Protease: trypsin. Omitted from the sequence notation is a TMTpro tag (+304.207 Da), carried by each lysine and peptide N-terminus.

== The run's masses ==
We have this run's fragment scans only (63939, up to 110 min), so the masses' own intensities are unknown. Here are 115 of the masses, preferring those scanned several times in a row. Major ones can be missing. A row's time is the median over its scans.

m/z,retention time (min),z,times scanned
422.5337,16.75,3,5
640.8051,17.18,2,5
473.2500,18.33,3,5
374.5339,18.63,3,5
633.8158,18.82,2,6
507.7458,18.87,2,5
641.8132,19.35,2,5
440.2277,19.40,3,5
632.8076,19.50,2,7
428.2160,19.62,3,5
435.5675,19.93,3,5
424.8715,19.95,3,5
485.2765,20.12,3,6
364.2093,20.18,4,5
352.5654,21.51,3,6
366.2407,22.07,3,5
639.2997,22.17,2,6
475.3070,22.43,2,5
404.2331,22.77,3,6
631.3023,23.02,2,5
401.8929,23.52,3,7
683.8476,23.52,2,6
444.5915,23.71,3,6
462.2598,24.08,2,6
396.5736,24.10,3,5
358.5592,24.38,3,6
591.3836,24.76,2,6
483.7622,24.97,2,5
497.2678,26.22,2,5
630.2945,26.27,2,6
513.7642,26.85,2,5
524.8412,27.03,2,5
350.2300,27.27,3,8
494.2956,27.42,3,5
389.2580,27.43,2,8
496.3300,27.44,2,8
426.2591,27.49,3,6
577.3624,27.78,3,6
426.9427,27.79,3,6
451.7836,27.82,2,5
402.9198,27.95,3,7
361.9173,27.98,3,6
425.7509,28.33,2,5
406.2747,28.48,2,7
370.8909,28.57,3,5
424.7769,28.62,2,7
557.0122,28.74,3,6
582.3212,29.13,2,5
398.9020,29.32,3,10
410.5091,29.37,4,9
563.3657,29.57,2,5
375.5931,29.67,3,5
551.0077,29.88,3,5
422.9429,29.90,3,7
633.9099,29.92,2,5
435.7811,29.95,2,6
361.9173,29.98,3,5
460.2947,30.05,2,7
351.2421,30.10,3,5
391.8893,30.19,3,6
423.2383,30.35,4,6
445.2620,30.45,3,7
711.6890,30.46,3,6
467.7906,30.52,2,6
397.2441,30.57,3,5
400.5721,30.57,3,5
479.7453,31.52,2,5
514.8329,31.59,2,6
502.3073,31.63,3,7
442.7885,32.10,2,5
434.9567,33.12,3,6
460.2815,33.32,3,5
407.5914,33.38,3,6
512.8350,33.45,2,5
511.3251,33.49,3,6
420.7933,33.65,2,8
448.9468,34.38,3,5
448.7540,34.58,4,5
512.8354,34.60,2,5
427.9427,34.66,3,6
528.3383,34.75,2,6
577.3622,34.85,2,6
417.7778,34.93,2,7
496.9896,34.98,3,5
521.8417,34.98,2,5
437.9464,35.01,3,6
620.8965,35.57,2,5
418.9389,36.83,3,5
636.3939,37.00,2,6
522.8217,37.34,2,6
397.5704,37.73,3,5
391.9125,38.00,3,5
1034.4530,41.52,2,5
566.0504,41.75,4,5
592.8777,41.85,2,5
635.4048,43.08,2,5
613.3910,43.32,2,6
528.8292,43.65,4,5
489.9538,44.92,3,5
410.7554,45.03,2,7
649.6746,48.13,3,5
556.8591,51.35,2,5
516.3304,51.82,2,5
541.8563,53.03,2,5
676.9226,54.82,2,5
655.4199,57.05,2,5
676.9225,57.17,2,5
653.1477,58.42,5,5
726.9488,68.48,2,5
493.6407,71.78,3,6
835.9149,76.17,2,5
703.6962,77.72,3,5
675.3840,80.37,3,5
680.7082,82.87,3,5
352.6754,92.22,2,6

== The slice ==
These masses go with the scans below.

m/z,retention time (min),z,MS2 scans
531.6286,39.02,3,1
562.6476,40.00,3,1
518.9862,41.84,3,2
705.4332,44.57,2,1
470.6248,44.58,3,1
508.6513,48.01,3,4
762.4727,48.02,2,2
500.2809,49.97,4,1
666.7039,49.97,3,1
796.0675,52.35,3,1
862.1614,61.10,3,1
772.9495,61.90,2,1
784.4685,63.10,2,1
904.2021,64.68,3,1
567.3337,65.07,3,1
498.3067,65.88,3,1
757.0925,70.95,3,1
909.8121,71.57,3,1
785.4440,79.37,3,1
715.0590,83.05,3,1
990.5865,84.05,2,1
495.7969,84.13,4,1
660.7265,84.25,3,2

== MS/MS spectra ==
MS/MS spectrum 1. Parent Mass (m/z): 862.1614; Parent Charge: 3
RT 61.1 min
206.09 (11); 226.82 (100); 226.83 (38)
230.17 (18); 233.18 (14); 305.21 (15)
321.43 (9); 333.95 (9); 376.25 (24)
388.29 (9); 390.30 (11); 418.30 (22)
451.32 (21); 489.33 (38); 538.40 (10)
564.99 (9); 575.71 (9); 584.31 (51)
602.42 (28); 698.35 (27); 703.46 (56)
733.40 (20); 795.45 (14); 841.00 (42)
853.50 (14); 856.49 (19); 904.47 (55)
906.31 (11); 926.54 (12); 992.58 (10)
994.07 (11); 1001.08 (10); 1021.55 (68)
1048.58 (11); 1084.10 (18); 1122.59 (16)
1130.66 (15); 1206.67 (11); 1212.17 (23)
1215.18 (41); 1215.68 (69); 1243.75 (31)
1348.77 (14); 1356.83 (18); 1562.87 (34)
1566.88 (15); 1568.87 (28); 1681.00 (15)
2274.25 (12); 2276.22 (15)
What each peak is: 584.31 (y(5)), 698.35 (y(6)), 1130.66 (y(7)), 1243.75 (y(8)), 1356.83 (y(9)), 1681.00 (y(12)), 841.00 (y(12)++), 926.54 (y(14)++), 1048.58 (y(16)++), 1084.10 (y(17)++), 418.30 (b(1)), 489.33 (b(2)), 733.40 (b(4)), 904.47 (b(6)), 1001.08 (b(13)++), 992.58 (b(13)-NH3++), 390.30 (a(1)), 856.49 (precursor-NH3+++), 305.21 (whole tag)
Assignment: IAEDGNPQVLIKNPPSQR, probability 99%

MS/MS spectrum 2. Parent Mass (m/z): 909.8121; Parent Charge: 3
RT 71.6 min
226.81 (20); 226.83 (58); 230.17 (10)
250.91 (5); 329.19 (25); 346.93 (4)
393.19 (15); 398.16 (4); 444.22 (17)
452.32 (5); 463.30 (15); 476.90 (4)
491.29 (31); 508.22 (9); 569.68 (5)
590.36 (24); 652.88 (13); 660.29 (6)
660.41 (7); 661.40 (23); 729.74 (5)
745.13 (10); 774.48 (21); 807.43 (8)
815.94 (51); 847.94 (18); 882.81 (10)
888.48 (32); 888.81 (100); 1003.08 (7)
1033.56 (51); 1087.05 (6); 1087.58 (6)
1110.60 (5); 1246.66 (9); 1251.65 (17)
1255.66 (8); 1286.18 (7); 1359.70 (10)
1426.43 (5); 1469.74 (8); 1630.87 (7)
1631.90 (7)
What each peak is: 393.19 (y(3)), 508.22 (y(4)), 1255.66 (y(8)), 847.94 (y(12)++), 491.29 (b(1)), 590.36 (b(2)), 661.40 (b(3)), 774.48 (b(4)), 1033.56 (b(7)), 1359.70 (b(10)), 1110.60 (b(15)++), 329.19 (y(3)-CH4SO), 444.22 (y(4)-CH4SO), 1630.87 (y(12)-CH4SO), 815.94 (y(12)-CH4SO++), 463.30 (a(1)), 888.48 (precursor-CH4SO+++)
Assignment: WVALSGDPNDIKVTDDAM[+15.9949]R, probability 99%

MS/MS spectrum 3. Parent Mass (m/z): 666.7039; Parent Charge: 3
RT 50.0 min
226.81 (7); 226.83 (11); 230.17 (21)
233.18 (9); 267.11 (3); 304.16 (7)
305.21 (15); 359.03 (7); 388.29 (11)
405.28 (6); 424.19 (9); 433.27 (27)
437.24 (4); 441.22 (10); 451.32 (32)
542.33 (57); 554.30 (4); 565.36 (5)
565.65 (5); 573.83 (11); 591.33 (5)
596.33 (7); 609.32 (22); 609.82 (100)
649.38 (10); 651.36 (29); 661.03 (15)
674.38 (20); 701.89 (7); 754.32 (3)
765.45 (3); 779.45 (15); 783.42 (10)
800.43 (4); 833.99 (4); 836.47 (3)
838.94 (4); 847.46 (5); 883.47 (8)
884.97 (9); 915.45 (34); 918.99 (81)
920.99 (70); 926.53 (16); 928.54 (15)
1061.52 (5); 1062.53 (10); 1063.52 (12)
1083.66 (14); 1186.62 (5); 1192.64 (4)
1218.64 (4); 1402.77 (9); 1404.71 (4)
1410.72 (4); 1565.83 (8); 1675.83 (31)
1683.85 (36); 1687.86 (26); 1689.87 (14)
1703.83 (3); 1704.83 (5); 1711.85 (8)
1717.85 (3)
What each peak is: 304.16 (y(2)), 441.22 (y(3)), 554.30 (y(4)), 651.36 (y(5)), 1083.66 (y(6)), 542.33 (y(6)++), 1402.77 (y(9)), 701.89 (y(9)++), 1565.83 (y(10)), 783.42 (y(10)++), 433.27 (b(1)), 596.33 (b(2)), 800.43 (b(4)), 915.45 (b(5)), 674.38 (b(6)++), 779.45 (b(8)++), 424.19 (y(3)-NH3), 591.33 (y(7)-NH3++), 405.28 (a(1)), 661.03 (precursor-NH3+++), 305.21 (whole tag)
Assignment: QYGFDKPLHER, probability 99%

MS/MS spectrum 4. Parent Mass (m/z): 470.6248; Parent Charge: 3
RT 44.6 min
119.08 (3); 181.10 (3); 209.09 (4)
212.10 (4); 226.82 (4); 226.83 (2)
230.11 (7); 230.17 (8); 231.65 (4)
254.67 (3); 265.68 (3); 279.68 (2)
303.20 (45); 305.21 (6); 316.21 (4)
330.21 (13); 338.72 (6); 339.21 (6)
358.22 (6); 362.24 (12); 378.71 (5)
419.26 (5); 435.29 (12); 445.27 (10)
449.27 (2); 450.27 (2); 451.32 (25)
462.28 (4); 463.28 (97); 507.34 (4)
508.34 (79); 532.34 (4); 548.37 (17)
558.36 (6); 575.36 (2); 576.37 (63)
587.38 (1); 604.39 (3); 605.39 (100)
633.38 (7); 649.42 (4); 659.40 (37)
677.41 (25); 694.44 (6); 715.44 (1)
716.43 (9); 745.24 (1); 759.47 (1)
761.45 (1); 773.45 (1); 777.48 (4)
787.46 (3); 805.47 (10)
What each peak is: 451.32 (y(1)), 508.34 (y(2)), 254.67 (y(2)++), 605.39 (y(3)), 303.20 (y(3)++), 362.24 (b(1)), 463.28 (b(2)), 576.37 (b(3)), 677.41 (b(4)), 805.47 (b(5)), 587.38 (y(3)-H2O), 715.44 (y(4)-H2O), 716.43 (y(4)-NH3), 445.27 (b(2)-H2O), 558.36 (b(3)-H2O), 659.40 (b(4)-H2O), 787.46 (b(5)-H2O), 435.29 (a(2)), 548.37 (a(3)), 649.42 (a(4)), 777.48 (a(5)), 212.10 (internal TQ-H2O), 230.11 (internal TQ), 305.21 (whole tag)
Assignment: GTLTQPGK, probability 99%

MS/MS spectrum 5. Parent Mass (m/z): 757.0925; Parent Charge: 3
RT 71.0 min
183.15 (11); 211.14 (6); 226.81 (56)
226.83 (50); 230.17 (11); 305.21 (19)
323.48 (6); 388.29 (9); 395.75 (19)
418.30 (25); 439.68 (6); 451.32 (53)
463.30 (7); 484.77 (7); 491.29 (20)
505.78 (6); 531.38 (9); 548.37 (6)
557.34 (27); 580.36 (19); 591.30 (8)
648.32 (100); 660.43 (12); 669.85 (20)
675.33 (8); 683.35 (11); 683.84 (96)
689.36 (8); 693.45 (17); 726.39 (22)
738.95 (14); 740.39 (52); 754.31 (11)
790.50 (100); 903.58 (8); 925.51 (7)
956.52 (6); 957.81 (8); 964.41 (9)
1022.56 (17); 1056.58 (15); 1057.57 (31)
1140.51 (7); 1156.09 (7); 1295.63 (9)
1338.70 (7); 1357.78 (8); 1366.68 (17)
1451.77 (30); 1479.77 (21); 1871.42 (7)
What each peak is: 451.32 (y(1)), 580.36 (y(2)), 693.45 (y(3)), 790.50 (y(4)), 395.75 (y(4)++), 903.58 (y(5)), 925.51 (y(12)++), 591.30 (b(6)++), 1295.63 (b(7)), 648.32 (b(7)++), 1366.68 (b(8)), 683.84 (b(8)++), 1479.77 (b(9)), 740.39 (b(9)++), 675.33 (b(8)-NH3++), 1451.77 (a(9)), 183.15 (internal LP-CO), 211.14 (internal LP), 305.21 (whole tag)
Assignment: DRQQYWNALPLEK, probability 99%

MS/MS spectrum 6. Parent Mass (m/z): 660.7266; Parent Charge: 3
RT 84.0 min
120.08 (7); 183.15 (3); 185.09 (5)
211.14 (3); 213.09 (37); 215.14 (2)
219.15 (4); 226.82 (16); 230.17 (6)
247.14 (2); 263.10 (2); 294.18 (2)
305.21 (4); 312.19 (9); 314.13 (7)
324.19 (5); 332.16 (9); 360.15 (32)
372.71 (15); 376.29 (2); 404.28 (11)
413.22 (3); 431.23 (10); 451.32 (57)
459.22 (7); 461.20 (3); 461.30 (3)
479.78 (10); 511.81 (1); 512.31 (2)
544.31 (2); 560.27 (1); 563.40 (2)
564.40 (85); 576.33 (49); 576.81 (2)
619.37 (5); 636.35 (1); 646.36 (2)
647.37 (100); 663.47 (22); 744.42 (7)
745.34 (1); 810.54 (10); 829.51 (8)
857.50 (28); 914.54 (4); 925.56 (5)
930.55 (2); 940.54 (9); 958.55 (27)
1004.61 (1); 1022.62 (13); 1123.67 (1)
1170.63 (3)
What each peak is: 451.32 (y(1)), 564.40 (y(2)), 663.47 (y(3)), 810.54 (y(4)), 925.56 (y(5)), 1022.62 (y(6)), 511.81 (y(6)++), 1123.67 (y(7)), 404.28 (b(1)), 461.30 (b(2)), 576.33 (b(3)), 647.37 (b(4)), 744.42 (b(5)), 857.50 (b(6)), 958.55 (b(7)), 1170.63 (b(9)), 1004.61 (y(6)-H2O), 940.54 (b(7)-H2O), 376.29 (a(1)), 619.37 (a(4)), 829.51 (a(6)), 930.55 (a(7)), 183.15 (internal PI-CO), 185.09 (internal PD-CO), 211.14 (internal PI), 213.09 (internal PD), 215.14 (internal IT), 219.15 (internal FV-CO), 247.14 (internal FV), 263.10 (internal DF), 294.18 (internal PIT-H2O), 312.19 (internal PIT), 314.13 (internal TPD), 360.15 (internal PDF), 459.22 (internal PDFV), 461.20 (internal TPDF), 120.08 (immonium F), 305.21 (whole tag)
Assignment: VGDAPITPDFVLK, probability 99%

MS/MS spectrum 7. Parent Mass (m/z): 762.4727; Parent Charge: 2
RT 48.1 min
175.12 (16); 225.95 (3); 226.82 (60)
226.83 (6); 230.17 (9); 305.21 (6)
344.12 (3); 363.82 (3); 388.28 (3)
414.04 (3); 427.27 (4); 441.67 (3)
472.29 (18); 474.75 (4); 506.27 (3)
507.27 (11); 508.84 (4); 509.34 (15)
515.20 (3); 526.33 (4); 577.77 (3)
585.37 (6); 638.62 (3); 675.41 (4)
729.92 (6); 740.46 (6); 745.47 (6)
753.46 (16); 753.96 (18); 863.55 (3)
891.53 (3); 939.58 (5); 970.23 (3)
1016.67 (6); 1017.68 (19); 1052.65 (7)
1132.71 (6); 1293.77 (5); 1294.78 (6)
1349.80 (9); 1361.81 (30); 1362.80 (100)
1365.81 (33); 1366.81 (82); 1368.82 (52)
What each peak is: 175.12 (y(1)), 472.29 (y(4)), 585.37 (y(5)), 1017.68 (y(6)), 509.34 (y(6)++), 507.27 (b(2)), 939.58 (b(3)), 1052.65 (b(4)), 675.41 (b(7)++), 753.46 (precursor-H2O++), 753.96 (precursor-NH3++), 305.21 (whole tag)
Assignment: SDKIPTVR, probability 99%

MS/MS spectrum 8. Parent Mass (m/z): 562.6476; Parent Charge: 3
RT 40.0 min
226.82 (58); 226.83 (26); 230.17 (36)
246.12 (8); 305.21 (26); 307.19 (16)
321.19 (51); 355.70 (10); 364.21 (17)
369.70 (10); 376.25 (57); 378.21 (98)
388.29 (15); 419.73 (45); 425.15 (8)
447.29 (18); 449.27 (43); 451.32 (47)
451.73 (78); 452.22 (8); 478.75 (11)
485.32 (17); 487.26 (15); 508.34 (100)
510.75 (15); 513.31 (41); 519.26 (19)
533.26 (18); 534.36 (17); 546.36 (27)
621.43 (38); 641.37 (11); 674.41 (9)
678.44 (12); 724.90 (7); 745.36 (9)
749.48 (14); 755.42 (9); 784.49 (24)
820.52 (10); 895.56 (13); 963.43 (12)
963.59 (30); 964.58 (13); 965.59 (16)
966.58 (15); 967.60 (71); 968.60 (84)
What each peak is: 451.32 (y(1)), 508.34 (y(2)), 621.43 (y(3)), 784.49 (y(4)), 376.25 (b(1)), 513.31 (b(2)), 641.37 (b(3)), 321.19 (b(3)++), 755.42 (b(4)), 378.21 (b(4)++), 451.73 (b(5)++), 533.26 (b(6)++), 369.70 (b(4)-NH3++), 485.32 (a(2)), 425.15 (internal NM[+15.9949]Y), 305.21 (whole tag)
Assignment: AHQNM[+15.9949]YIGK, probability 99%

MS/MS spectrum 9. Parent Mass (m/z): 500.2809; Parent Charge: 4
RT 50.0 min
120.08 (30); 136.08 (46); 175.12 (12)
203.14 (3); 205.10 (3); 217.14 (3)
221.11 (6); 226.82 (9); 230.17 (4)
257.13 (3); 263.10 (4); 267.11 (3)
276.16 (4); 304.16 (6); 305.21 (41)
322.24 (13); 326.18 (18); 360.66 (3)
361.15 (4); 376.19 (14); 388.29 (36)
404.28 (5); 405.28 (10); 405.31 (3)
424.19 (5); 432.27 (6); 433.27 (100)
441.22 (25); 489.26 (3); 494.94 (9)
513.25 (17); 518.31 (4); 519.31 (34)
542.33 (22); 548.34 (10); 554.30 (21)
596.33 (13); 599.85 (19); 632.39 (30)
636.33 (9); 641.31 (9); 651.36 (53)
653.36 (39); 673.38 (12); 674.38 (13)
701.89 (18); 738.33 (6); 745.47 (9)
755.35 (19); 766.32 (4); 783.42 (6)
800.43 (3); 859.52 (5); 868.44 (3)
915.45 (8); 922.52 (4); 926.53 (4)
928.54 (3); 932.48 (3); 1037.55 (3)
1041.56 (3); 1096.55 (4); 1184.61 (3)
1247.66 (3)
Same neutral mass as scan 3, at another charge and at about the same time. The peaks in common include scan 3's b(6)++, y(2), y(3), y(4), y(5), y(6)++, y(9)++ and y(10)++.
What each peak is: 175.12 (y(1)), 304.16 (y(2)), 441.22 (y(3)), 221.11 (y(3)++), 554.30 (y(4)), 651.36 (y(5)), 326.18 (y(5)++), 542.33 (y(6)++), 599.85 (y(7)++), 673.38 (y(8)++), 701.89 (y(9)++), 783.42 (y(10)++), 433.27 (b(1)), 596.33 (b(2)), 653.36 (b(3)), 800.43 (b(4)), 915.45 (b(5)), 674.38 (b(6)++), 424.19 (y(3)-NH3), 636.33 (b(3)-NH3), 405.28 (a(1)), 205.10 (internal GF), 263.10 (internal FD), 267.11 (internal HE), 548.34 (internal DK), 120.08 (immonium F), 136.08 (immonium Y), 305.21 (whole tag)
Assignment: QYGFDKPLHER, probability 99%
Likely also present: VDLLNQHSNR [z=3] - 376.19 (y(3)), 513.25 (y(4)), 519.31 (b(2)), 632.39 (b(3)), 641.31 (y(5)), 745.47 (b(4)), 755.35 (y(6)), 859.52 (b(5)), 868.44 (y(7)), 1096.55 (y(9))

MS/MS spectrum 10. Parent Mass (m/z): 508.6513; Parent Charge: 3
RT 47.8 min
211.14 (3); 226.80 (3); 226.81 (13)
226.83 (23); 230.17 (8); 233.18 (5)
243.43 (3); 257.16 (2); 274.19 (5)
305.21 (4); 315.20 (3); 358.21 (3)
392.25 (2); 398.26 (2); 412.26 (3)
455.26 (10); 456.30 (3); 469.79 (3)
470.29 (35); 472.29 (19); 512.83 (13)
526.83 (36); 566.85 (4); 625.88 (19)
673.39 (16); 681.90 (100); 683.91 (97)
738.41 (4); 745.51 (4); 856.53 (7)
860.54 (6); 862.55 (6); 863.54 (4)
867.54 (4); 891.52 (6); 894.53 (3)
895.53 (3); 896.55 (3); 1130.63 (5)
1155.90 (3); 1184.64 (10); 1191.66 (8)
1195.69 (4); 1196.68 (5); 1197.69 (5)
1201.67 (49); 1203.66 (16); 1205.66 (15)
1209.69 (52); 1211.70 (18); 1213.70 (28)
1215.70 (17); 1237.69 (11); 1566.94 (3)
What each peak is: 274.19 (y(2)), 472.29 (y(4)), 566.85 (y(7)++), 392.25 (b(1)), 470.29 (b(3)++), 526.83 (b(4)++), 625.88 (b(6)++), 257.16 (y(2)-NH3), 358.21 (y(3)-NH3), 455.26 (y(4)-NH3), 305.21 (whole tag)
Assignment: SDKIPTVR, probability 95%

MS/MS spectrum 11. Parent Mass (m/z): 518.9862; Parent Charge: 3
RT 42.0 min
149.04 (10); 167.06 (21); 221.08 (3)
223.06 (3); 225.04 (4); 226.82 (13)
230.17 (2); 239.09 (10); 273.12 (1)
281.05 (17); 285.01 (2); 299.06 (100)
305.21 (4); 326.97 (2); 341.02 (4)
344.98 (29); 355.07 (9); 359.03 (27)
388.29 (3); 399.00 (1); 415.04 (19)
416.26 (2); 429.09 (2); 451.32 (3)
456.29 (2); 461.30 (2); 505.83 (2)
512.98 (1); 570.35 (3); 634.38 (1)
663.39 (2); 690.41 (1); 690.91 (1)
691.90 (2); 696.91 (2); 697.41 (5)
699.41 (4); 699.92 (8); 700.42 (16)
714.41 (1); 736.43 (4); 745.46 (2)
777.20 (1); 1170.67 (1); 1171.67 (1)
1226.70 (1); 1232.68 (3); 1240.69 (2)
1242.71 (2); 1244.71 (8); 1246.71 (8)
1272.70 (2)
What each peak is: 416.26 (y(3)), 456.29 (b(3)++), 505.83 (b(4)++), 570.35 (b(5)++), 634.38 (b(6)++), 690.91 (b(7)++), 512.98 (precursor-H2O+++), 305.21 (whole tag)
Assignment: SSKVEQLR, probability 90%

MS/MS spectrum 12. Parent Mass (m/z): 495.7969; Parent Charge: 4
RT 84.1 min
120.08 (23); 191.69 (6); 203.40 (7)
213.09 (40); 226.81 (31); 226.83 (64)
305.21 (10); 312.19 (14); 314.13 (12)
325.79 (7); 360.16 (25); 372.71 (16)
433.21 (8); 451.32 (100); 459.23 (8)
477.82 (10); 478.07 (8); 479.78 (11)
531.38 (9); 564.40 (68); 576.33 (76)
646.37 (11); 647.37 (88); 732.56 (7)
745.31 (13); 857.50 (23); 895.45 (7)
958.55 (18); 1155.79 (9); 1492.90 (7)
Same neutral mass as scan 6, in a different charge state and at about the same time. The peaks in common include that scan's b(3), b(4), b(6), b(7), y(1) and y(2).
What each peak is: 451.32 (y(1)), 564.40 (y(2)), 576.33 (b(3)), 647.37 (b(4)), 857.50 (b(6)), 958.55 (b(7)), 213.09 (internal PD), 312.19 (internal PIT), 314.13 (internal TPD), 360.16 (internal PDF), 459.23 (internal PDFV), 120.08 (immonium F), 305.21 (whole tag)
Assignment: VGDAPITPDFVLK, probability 99%

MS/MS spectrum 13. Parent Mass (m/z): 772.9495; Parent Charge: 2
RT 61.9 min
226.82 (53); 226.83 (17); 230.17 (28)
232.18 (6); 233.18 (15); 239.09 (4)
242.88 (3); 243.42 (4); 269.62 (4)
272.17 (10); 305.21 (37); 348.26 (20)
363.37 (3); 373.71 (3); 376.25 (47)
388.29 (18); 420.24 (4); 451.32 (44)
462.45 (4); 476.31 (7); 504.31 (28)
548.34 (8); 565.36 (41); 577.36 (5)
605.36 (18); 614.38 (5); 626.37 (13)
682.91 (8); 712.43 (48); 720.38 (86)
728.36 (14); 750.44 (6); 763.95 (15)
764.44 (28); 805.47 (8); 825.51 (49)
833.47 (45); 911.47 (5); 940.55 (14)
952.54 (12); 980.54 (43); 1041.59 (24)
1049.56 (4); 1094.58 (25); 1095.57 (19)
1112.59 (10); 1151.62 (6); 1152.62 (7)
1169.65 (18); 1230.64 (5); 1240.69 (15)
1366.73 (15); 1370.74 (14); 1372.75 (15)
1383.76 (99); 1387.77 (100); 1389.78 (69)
What each peak is: 451.32 (y(1)), 565.36 (y(2)), 712.43 (y(3)), 825.51 (y(4)), 940.55 (y(5)), 1041.59 (y(6)), 1169.65 (y(7)), 376.25 (b(1)), 504.31 (b(2)), 605.36 (b(3)), 720.38 (b(4)), 833.47 (b(5)), 980.54 (b(6)), 1094.58 (b(7)), 548.34 (y(2)-NH3), 1152.62 (y(7)-NH3), 348.26 (a(1)), 476.31 (a(2)), 577.36 (a(3)), 805.47 (a(5)), 952.54 (a(6)), 763.95 (precursor-H2O++), 764.44 (precursor-NH3++), 305.21 (whole tag)
Assignment: AQTDLFNK, probability 99%

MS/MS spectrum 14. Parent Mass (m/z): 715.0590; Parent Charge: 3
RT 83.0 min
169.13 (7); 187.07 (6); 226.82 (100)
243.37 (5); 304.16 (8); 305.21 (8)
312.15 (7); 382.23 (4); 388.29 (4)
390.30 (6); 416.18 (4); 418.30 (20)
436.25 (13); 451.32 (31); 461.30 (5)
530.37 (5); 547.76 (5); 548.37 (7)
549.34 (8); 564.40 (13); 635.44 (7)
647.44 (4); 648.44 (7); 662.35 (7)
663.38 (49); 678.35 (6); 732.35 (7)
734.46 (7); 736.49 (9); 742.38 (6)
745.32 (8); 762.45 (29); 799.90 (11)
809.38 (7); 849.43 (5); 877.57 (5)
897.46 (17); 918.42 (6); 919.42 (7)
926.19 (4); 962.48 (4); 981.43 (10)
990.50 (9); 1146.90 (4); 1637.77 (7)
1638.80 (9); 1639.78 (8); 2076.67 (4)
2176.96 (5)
What each peak is: 451.32 (y(1)), 564.40 (y(2)), 635.44 (y(3)), 736.49 (y(4)), 436.25 (b(1)), 662.35 (b(3)), 809.38 (b(4)), 981.43 (b(6)), 305.21 (whole tag)
Assignment: MPEM[+15.9949]N[+0.9840]GLEALTAIK, probability 90%

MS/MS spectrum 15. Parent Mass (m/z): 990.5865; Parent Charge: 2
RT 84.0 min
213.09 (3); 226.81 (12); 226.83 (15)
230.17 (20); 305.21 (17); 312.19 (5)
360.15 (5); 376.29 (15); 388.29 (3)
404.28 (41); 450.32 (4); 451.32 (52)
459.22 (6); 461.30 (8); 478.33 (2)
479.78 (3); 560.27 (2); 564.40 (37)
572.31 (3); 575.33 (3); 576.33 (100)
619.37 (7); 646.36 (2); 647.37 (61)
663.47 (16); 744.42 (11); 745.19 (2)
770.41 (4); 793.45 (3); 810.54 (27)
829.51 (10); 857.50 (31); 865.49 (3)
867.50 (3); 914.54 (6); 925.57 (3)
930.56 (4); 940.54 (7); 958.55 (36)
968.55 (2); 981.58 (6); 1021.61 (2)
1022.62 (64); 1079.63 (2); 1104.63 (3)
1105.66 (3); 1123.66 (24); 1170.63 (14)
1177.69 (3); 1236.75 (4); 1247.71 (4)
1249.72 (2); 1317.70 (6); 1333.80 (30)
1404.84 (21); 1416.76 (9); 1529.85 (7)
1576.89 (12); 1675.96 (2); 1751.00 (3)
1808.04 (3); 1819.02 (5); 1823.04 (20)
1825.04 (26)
Same neutral mass as scan 12, at another charge and at about the same time. Shared peaks include that scan's b(3), b(4), b(6), b(7), y(1) and y(2).
What each peak is: 451.32 (y(1)), 564.40 (y(2)), 663.47 (y(3)), 810.54 (y(4)), 925.57 (y(5)), 1022.62 (y(6)), 1123.66 (y(7)), 1236.75 (y(8)), 1333.80 (y(9)), 1404.84 (y(10)), 1576.89 (y(12)), 404.28 (b(1)), 461.30 (b(2)), 576.33 (b(3)), 647.37 (b(4)), 744.42 (b(5)), 857.50 (b(6)), 958.55 (b(7)), 1170.63 (b(9)), 1317.70 (b(10)), 1416.76 (b(11)), 1529.85 (b(12)), 1105.66 (y(7)-H2O), 940.54 (b(7)-H2O), 376.29 (a(1)), 619.37 (a(4)), 829.51 (a(6)), 930.56 (a(7)), 981.58 (precursor-H2O++), 213.09 (internal PD), 312.19 (internal PIT), 360.15 (internal PDF), 459.22 (internal PDFV), 572.31 (internal PDFVL), 305.21 (whole tag)
Assignment: VGDAPITPDFVLK, probability 99%

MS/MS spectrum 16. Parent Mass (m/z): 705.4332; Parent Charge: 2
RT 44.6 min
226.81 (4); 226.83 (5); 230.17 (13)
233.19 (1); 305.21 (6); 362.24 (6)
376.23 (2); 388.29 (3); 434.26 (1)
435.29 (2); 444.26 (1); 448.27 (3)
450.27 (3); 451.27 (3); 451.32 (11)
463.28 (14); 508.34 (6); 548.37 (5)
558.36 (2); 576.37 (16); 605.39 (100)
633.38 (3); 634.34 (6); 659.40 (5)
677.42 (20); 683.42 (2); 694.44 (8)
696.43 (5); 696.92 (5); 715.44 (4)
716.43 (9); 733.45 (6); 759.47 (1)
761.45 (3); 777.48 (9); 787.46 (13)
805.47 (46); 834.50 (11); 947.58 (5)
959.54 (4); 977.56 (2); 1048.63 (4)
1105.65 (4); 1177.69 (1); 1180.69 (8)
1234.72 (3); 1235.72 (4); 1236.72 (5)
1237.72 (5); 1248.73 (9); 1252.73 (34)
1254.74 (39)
Same neutral mass as scan 4, in a different charge state and at about the same time. The peaks in common include scan 4's b(1), b(2), b(3), b(4), b(5), y(1), y(2) and y(3).
What each peak is: 451.32 (y(1)), 508.34 (y(2)), 605.39 (y(3)), 733.45 (y(4)), 834.50 (y(5)), 947.58 (y(6)), 1048.63 (y(7)), 362.24 (b(1)), 463.28 (b(2)), 576.37 (b(3)), 677.42 (b(4)), 805.47 (b(5)), 959.54 (b(7)), 715.44 (y(4)-H2O), 716.43 (y(4)-NH3), 558.36 (b(3)-H2O), 659.40 (b(4)-H2O), 787.46 (b(5)-H2O), 435.29 (a(2)), 548.37 (a(3)), 777.48 (a(5)), 696.43 (precursor-H2O++), 696.92 (precursor-NH3++), 305.21 (whole tag)
Assignment: GTLTQPGK, probability 99%

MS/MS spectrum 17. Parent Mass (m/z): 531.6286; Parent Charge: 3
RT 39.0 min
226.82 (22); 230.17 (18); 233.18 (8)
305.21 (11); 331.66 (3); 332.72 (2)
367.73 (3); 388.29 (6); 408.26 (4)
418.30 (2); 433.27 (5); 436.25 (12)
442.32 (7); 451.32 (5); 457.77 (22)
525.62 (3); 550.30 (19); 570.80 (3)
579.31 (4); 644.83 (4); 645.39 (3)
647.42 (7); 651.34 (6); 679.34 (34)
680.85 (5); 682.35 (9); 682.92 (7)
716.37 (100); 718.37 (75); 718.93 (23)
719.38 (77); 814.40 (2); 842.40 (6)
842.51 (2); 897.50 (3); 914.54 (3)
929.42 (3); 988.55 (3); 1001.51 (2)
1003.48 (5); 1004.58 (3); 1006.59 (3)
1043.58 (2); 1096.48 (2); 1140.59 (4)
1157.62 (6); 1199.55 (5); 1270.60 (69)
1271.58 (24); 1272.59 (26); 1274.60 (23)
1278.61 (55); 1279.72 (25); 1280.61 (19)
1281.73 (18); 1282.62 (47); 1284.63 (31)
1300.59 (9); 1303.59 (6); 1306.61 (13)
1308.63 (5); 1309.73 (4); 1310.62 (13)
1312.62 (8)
What each peak is: 332.72 (y(3)++), 914.54 (y(5)), 457.77 (y(5)++), 1043.58 (y(6)), 1157.62 (y(7)), 579.31 (y(7)++), 436.25 (b(1)), 550.30 (b(2)), 679.34 (b(3)), 842.40 (b(4)), 929.42 (b(5)), 647.42 (y(3)-NH3), 367.73 (y(4)-NH3++), 897.50 (y(5)-NH3), 1140.59 (y(7)-NH3), 570.80 (y(7)-NH3++), 408.26 (a(1)), 651.34 (a(3)), 814.40 (a(4)), 525.62 (precursor-H2O+++), 305.21 (whole tag)
Assignment: MNEYSGKR, probability 99%

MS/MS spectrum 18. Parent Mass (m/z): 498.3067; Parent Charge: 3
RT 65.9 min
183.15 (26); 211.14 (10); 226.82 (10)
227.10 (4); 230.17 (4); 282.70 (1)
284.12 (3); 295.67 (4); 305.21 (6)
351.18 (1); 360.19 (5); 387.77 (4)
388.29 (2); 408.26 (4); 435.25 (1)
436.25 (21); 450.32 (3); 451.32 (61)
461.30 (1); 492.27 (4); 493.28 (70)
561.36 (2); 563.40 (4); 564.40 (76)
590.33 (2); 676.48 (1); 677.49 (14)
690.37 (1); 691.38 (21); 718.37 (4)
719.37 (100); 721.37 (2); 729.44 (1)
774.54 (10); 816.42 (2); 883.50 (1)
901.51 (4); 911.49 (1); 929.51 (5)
What each peak is: 451.32 (y(1)), 564.40 (y(2)), 282.70 (y(2)++), 677.49 (y(3)), 774.54 (y(4)), 387.77 (y(4)++), 436.25 (b(1)), 493.28 (b(2)), 590.33 (b(3)), 719.37 (b(4)), 816.42 (b(5)), 929.51 (b(6)), 911.49 (b(6)-H2O), 408.26 (a(1)), 691.38 (a(4)), 901.51 (a(6)), 183.15 (internal PI-CO), 211.14 (internal PI), 227.10 (internal PE), 284.12 (internal GPE), 305.21 (whole tag)
Assignment: MGPEPIIK, probability 99%

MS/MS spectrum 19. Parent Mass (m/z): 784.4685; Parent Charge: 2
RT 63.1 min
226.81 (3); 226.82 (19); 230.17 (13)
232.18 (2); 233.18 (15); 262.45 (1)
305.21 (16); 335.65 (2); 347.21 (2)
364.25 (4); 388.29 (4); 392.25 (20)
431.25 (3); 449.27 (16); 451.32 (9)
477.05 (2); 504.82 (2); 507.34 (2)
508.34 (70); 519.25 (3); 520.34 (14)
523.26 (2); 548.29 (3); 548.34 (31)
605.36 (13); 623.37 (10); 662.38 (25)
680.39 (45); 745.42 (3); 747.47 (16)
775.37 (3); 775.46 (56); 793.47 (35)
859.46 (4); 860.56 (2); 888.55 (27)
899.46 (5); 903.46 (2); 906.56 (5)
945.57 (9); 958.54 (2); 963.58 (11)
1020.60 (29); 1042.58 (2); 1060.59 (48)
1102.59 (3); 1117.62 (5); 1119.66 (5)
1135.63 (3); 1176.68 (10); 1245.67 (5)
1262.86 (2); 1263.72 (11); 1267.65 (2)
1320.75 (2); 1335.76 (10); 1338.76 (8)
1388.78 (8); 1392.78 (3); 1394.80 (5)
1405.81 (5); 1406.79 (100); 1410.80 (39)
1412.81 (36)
What each peak is: 451.32 (y(1)), 508.34 (y(2)), 623.37 (y(3)), 680.39 (y(4)), 793.47 (y(5)), 906.56 (y(6)), 963.58 (y(7)), 1020.60 (y(8)), 1119.66 (y(9)), 1176.68 (y(10)), 392.25 (b(1)), 449.27 (b(2)), 548.34 (b(3)), 605.36 (b(4)), 662.38 (b(5)), 775.46 (b(6)), 888.55 (b(7)), 945.57 (b(8)), 1060.59 (b(9)), 1117.62 (b(10)), 431.25 (b(2)-H2O), 1042.58 (b(9)-H2O), 364.25 (a(1)), 520.34 (a(3)), 747.47 (a(6)), 305.21 (whole tag)
Assignment: SGVGGILGDGK, probability 99%

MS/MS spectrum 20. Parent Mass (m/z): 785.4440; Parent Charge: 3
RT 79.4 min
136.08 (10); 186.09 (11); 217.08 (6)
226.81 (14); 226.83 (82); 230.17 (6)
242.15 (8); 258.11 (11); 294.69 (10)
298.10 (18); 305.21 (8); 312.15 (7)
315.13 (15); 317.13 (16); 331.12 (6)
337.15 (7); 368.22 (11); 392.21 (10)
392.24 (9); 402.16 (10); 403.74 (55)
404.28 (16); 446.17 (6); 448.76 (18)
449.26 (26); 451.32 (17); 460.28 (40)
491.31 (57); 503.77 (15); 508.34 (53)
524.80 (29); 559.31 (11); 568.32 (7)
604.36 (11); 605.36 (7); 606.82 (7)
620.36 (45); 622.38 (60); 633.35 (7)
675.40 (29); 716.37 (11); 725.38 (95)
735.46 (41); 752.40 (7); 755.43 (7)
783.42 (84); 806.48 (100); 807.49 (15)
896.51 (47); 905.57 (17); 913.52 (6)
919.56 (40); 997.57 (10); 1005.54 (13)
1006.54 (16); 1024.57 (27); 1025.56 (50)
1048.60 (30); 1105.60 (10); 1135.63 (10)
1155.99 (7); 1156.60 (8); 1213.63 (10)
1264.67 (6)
What each peak is: 451.32 (y(1)), 508.34 (y(2)), 622.38 (y(3)), 735.46 (y(4)), 905.57 (y(6)), 392.24 (b(1)), 491.31 (b(2)), 806.48 (b(5)), 919.56 (b(6)), 1048.60 (b(7)), 1135.63 (b(8)), 1264.67 (b(9)), 605.36 (y(3)-NH3), 242.15 (internal AVA), 315.13 (internal ENA), 331.12 (internal SEN), 402.16 (internal SENA), 305.21 (whole tag)
Assignment: SVPFALESENAVALNGK, probability 99%

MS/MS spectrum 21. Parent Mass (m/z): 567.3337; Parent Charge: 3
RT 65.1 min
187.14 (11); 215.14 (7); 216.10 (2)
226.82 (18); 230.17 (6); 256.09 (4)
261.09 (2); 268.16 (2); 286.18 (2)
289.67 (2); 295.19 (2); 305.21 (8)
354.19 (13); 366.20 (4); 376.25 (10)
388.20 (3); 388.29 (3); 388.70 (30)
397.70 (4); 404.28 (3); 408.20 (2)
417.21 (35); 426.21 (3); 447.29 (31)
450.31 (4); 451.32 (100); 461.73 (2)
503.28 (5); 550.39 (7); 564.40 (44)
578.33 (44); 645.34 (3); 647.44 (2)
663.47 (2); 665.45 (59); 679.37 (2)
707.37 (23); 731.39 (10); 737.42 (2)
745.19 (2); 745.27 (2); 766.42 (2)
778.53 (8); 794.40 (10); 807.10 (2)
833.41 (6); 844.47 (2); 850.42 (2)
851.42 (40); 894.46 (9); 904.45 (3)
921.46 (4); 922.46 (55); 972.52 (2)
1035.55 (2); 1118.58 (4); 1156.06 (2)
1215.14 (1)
What each peak is: 451.32 (y(1)), 564.40 (y(2)), 665.45 (y(3)), 778.53 (y(4)), 376.25 (b(1)), 447.29 (b(2)), 578.33 (b(3)), 707.37 (b(4)), 794.40 (b(5)), 851.42 (b(6)), 922.46 (b(7)), 1035.55 (b(8)), 647.44 (y(3)-H2O), 833.41 (b(6)-H2O), 904.45 (b(7)-H2O), 1118.58 (b(9)-H2O), 679.37 (a(4)), 894.46 (a(7)), 187.14 (internal IT-CO), 215.14 (internal IT), 216.10 (internal SGA), 261.09 (internal ME), 268.16 (internal AIT-H2O), 286.18 (internal AIT), 305.21 (whole tag)
Assignment: AAMESGAITLK, probability 99%

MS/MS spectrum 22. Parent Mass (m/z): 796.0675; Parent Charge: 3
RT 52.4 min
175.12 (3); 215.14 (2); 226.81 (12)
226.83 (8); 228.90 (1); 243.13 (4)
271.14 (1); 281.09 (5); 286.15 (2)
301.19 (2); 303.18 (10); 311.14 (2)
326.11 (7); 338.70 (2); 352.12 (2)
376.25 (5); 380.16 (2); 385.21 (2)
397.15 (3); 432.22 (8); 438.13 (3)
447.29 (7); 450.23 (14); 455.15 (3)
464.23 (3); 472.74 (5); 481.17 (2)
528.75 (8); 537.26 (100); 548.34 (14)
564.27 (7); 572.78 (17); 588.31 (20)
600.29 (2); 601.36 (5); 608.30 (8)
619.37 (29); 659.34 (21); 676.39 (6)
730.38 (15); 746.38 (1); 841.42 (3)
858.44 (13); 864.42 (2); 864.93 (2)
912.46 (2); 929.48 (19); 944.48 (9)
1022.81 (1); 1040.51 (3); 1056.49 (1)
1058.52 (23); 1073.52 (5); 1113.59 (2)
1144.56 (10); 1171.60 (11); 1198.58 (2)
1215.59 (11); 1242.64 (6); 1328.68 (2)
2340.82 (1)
What each peak is: 175.12 (y(1)), 303.18 (y(2)), 432.22 (y(3)), 588.31 (y(5)), 659.34 (y(6)), 730.38 (y(7)), 858.44 (y(8)), 929.48 (y(9)), 1058.52 (y(10)), 1171.60 (y(11)), 1242.64 (y(12)), 376.25 (b(1)), 447.29 (b(2)), 548.34 (b(3)), 619.37 (b(4)), 676.39 (b(5)), 944.48 (b(8)), 1073.52 (b(9)), 1144.56 (b(10)), 1215.59 (b(11)), 1328.68 (b(12)), 286.15 (y(2)-NH3), 841.42 (y(8)-NH3), 912.46 (y(9)-NH3), 1040.51 (y(10)-H2O), 601.36 (b(4)-H2O), 1056.49 (b(9)-NH3), 215.14 (internal IE-CO), 243.13 (internal IE), 271.14 (internal AQA), 326.11 (internal GN[-17.0265]GN), 385.21 (internal EAAI)
Assignment: AATAGN[-17.0265]GNEAAIEAQAAGVEQR, probability 35% or AATAGNGN[-17.0265]EAAIEAQAAGVEQR, probability 35% or another sequence or form, probability 30%
Same sequence; the site is what is uncertain.

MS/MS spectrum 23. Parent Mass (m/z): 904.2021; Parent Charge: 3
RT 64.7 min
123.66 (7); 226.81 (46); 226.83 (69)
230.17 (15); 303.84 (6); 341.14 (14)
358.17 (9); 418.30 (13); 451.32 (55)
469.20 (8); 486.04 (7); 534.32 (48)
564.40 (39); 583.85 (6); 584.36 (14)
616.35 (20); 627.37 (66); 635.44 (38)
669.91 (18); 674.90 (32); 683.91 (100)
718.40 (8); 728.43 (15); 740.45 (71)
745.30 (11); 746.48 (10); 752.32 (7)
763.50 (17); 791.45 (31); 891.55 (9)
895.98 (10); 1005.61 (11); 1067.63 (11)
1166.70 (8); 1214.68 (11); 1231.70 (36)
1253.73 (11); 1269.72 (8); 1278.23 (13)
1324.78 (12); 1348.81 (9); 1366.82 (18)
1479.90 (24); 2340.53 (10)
What each peak is: 451.32 (y(1)), 564.40 (y(2)), 635.44 (y(3)), 763.50 (y(4)), 891.55 (y(5)), 1005.61 (y(6)), 1231.70 (y(8)), 616.35 (y(8)++), 1067.63 (b(4)), 534.32 (b(4)++), 1166.70 (b(5)), 583.85 (b(5)++), 1253.73 (b(6)), 627.37 (b(6)++), 1366.82 (b(7)), 683.91 (b(7)++), 1479.90 (b(8)), 740.45 (b(8)++), 1214.68 (y(8)-NH3), 1348.81 (b(7)-H2O), 674.90 (b(7)-H2O++), 341.14 (internal PEN), 469.20 (internal PENQ)
Assignment: SKQDVSLLPENQQALK, probability 99%

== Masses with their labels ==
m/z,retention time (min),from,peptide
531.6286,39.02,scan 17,MNEYSGKR
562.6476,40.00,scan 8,AHQNM[+15.9949]YIGK
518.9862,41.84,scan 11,SSKVEQLR
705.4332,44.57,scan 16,GTLTQPGK
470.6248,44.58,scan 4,GTLTQPGK
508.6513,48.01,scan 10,SDKIPTVR
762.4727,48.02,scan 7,SDKIPTVR
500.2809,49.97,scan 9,QYGFDKPLHER
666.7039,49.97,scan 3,QYGFDKPLHER
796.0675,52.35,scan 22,AATAGN[-17.0265]GNEAAIEAQAAGVEQR (only a guess)
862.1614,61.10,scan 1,IAEDGNPQVLIKNPPSQR
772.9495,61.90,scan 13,AQTDLFNK
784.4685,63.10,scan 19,SGVGGILGDGK
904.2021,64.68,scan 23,SKQDVSLLPENQQALK
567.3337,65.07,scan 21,AAMESGAITLK
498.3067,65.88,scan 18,MGPEPIIK
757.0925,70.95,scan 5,DRQQYWNALPLEK
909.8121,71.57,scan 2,WVALSGDPNDIKVTDDAM[+15.9949]R
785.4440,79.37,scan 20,SVPFALESENAVALNGK
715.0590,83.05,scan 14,MPEM[+15.9949]N[+0.9840]GLEALTAIK
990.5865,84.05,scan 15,VGDAPITPDFVLK
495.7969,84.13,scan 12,VGDAPITPDFVLK
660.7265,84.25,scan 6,VGDAPITPDFVLK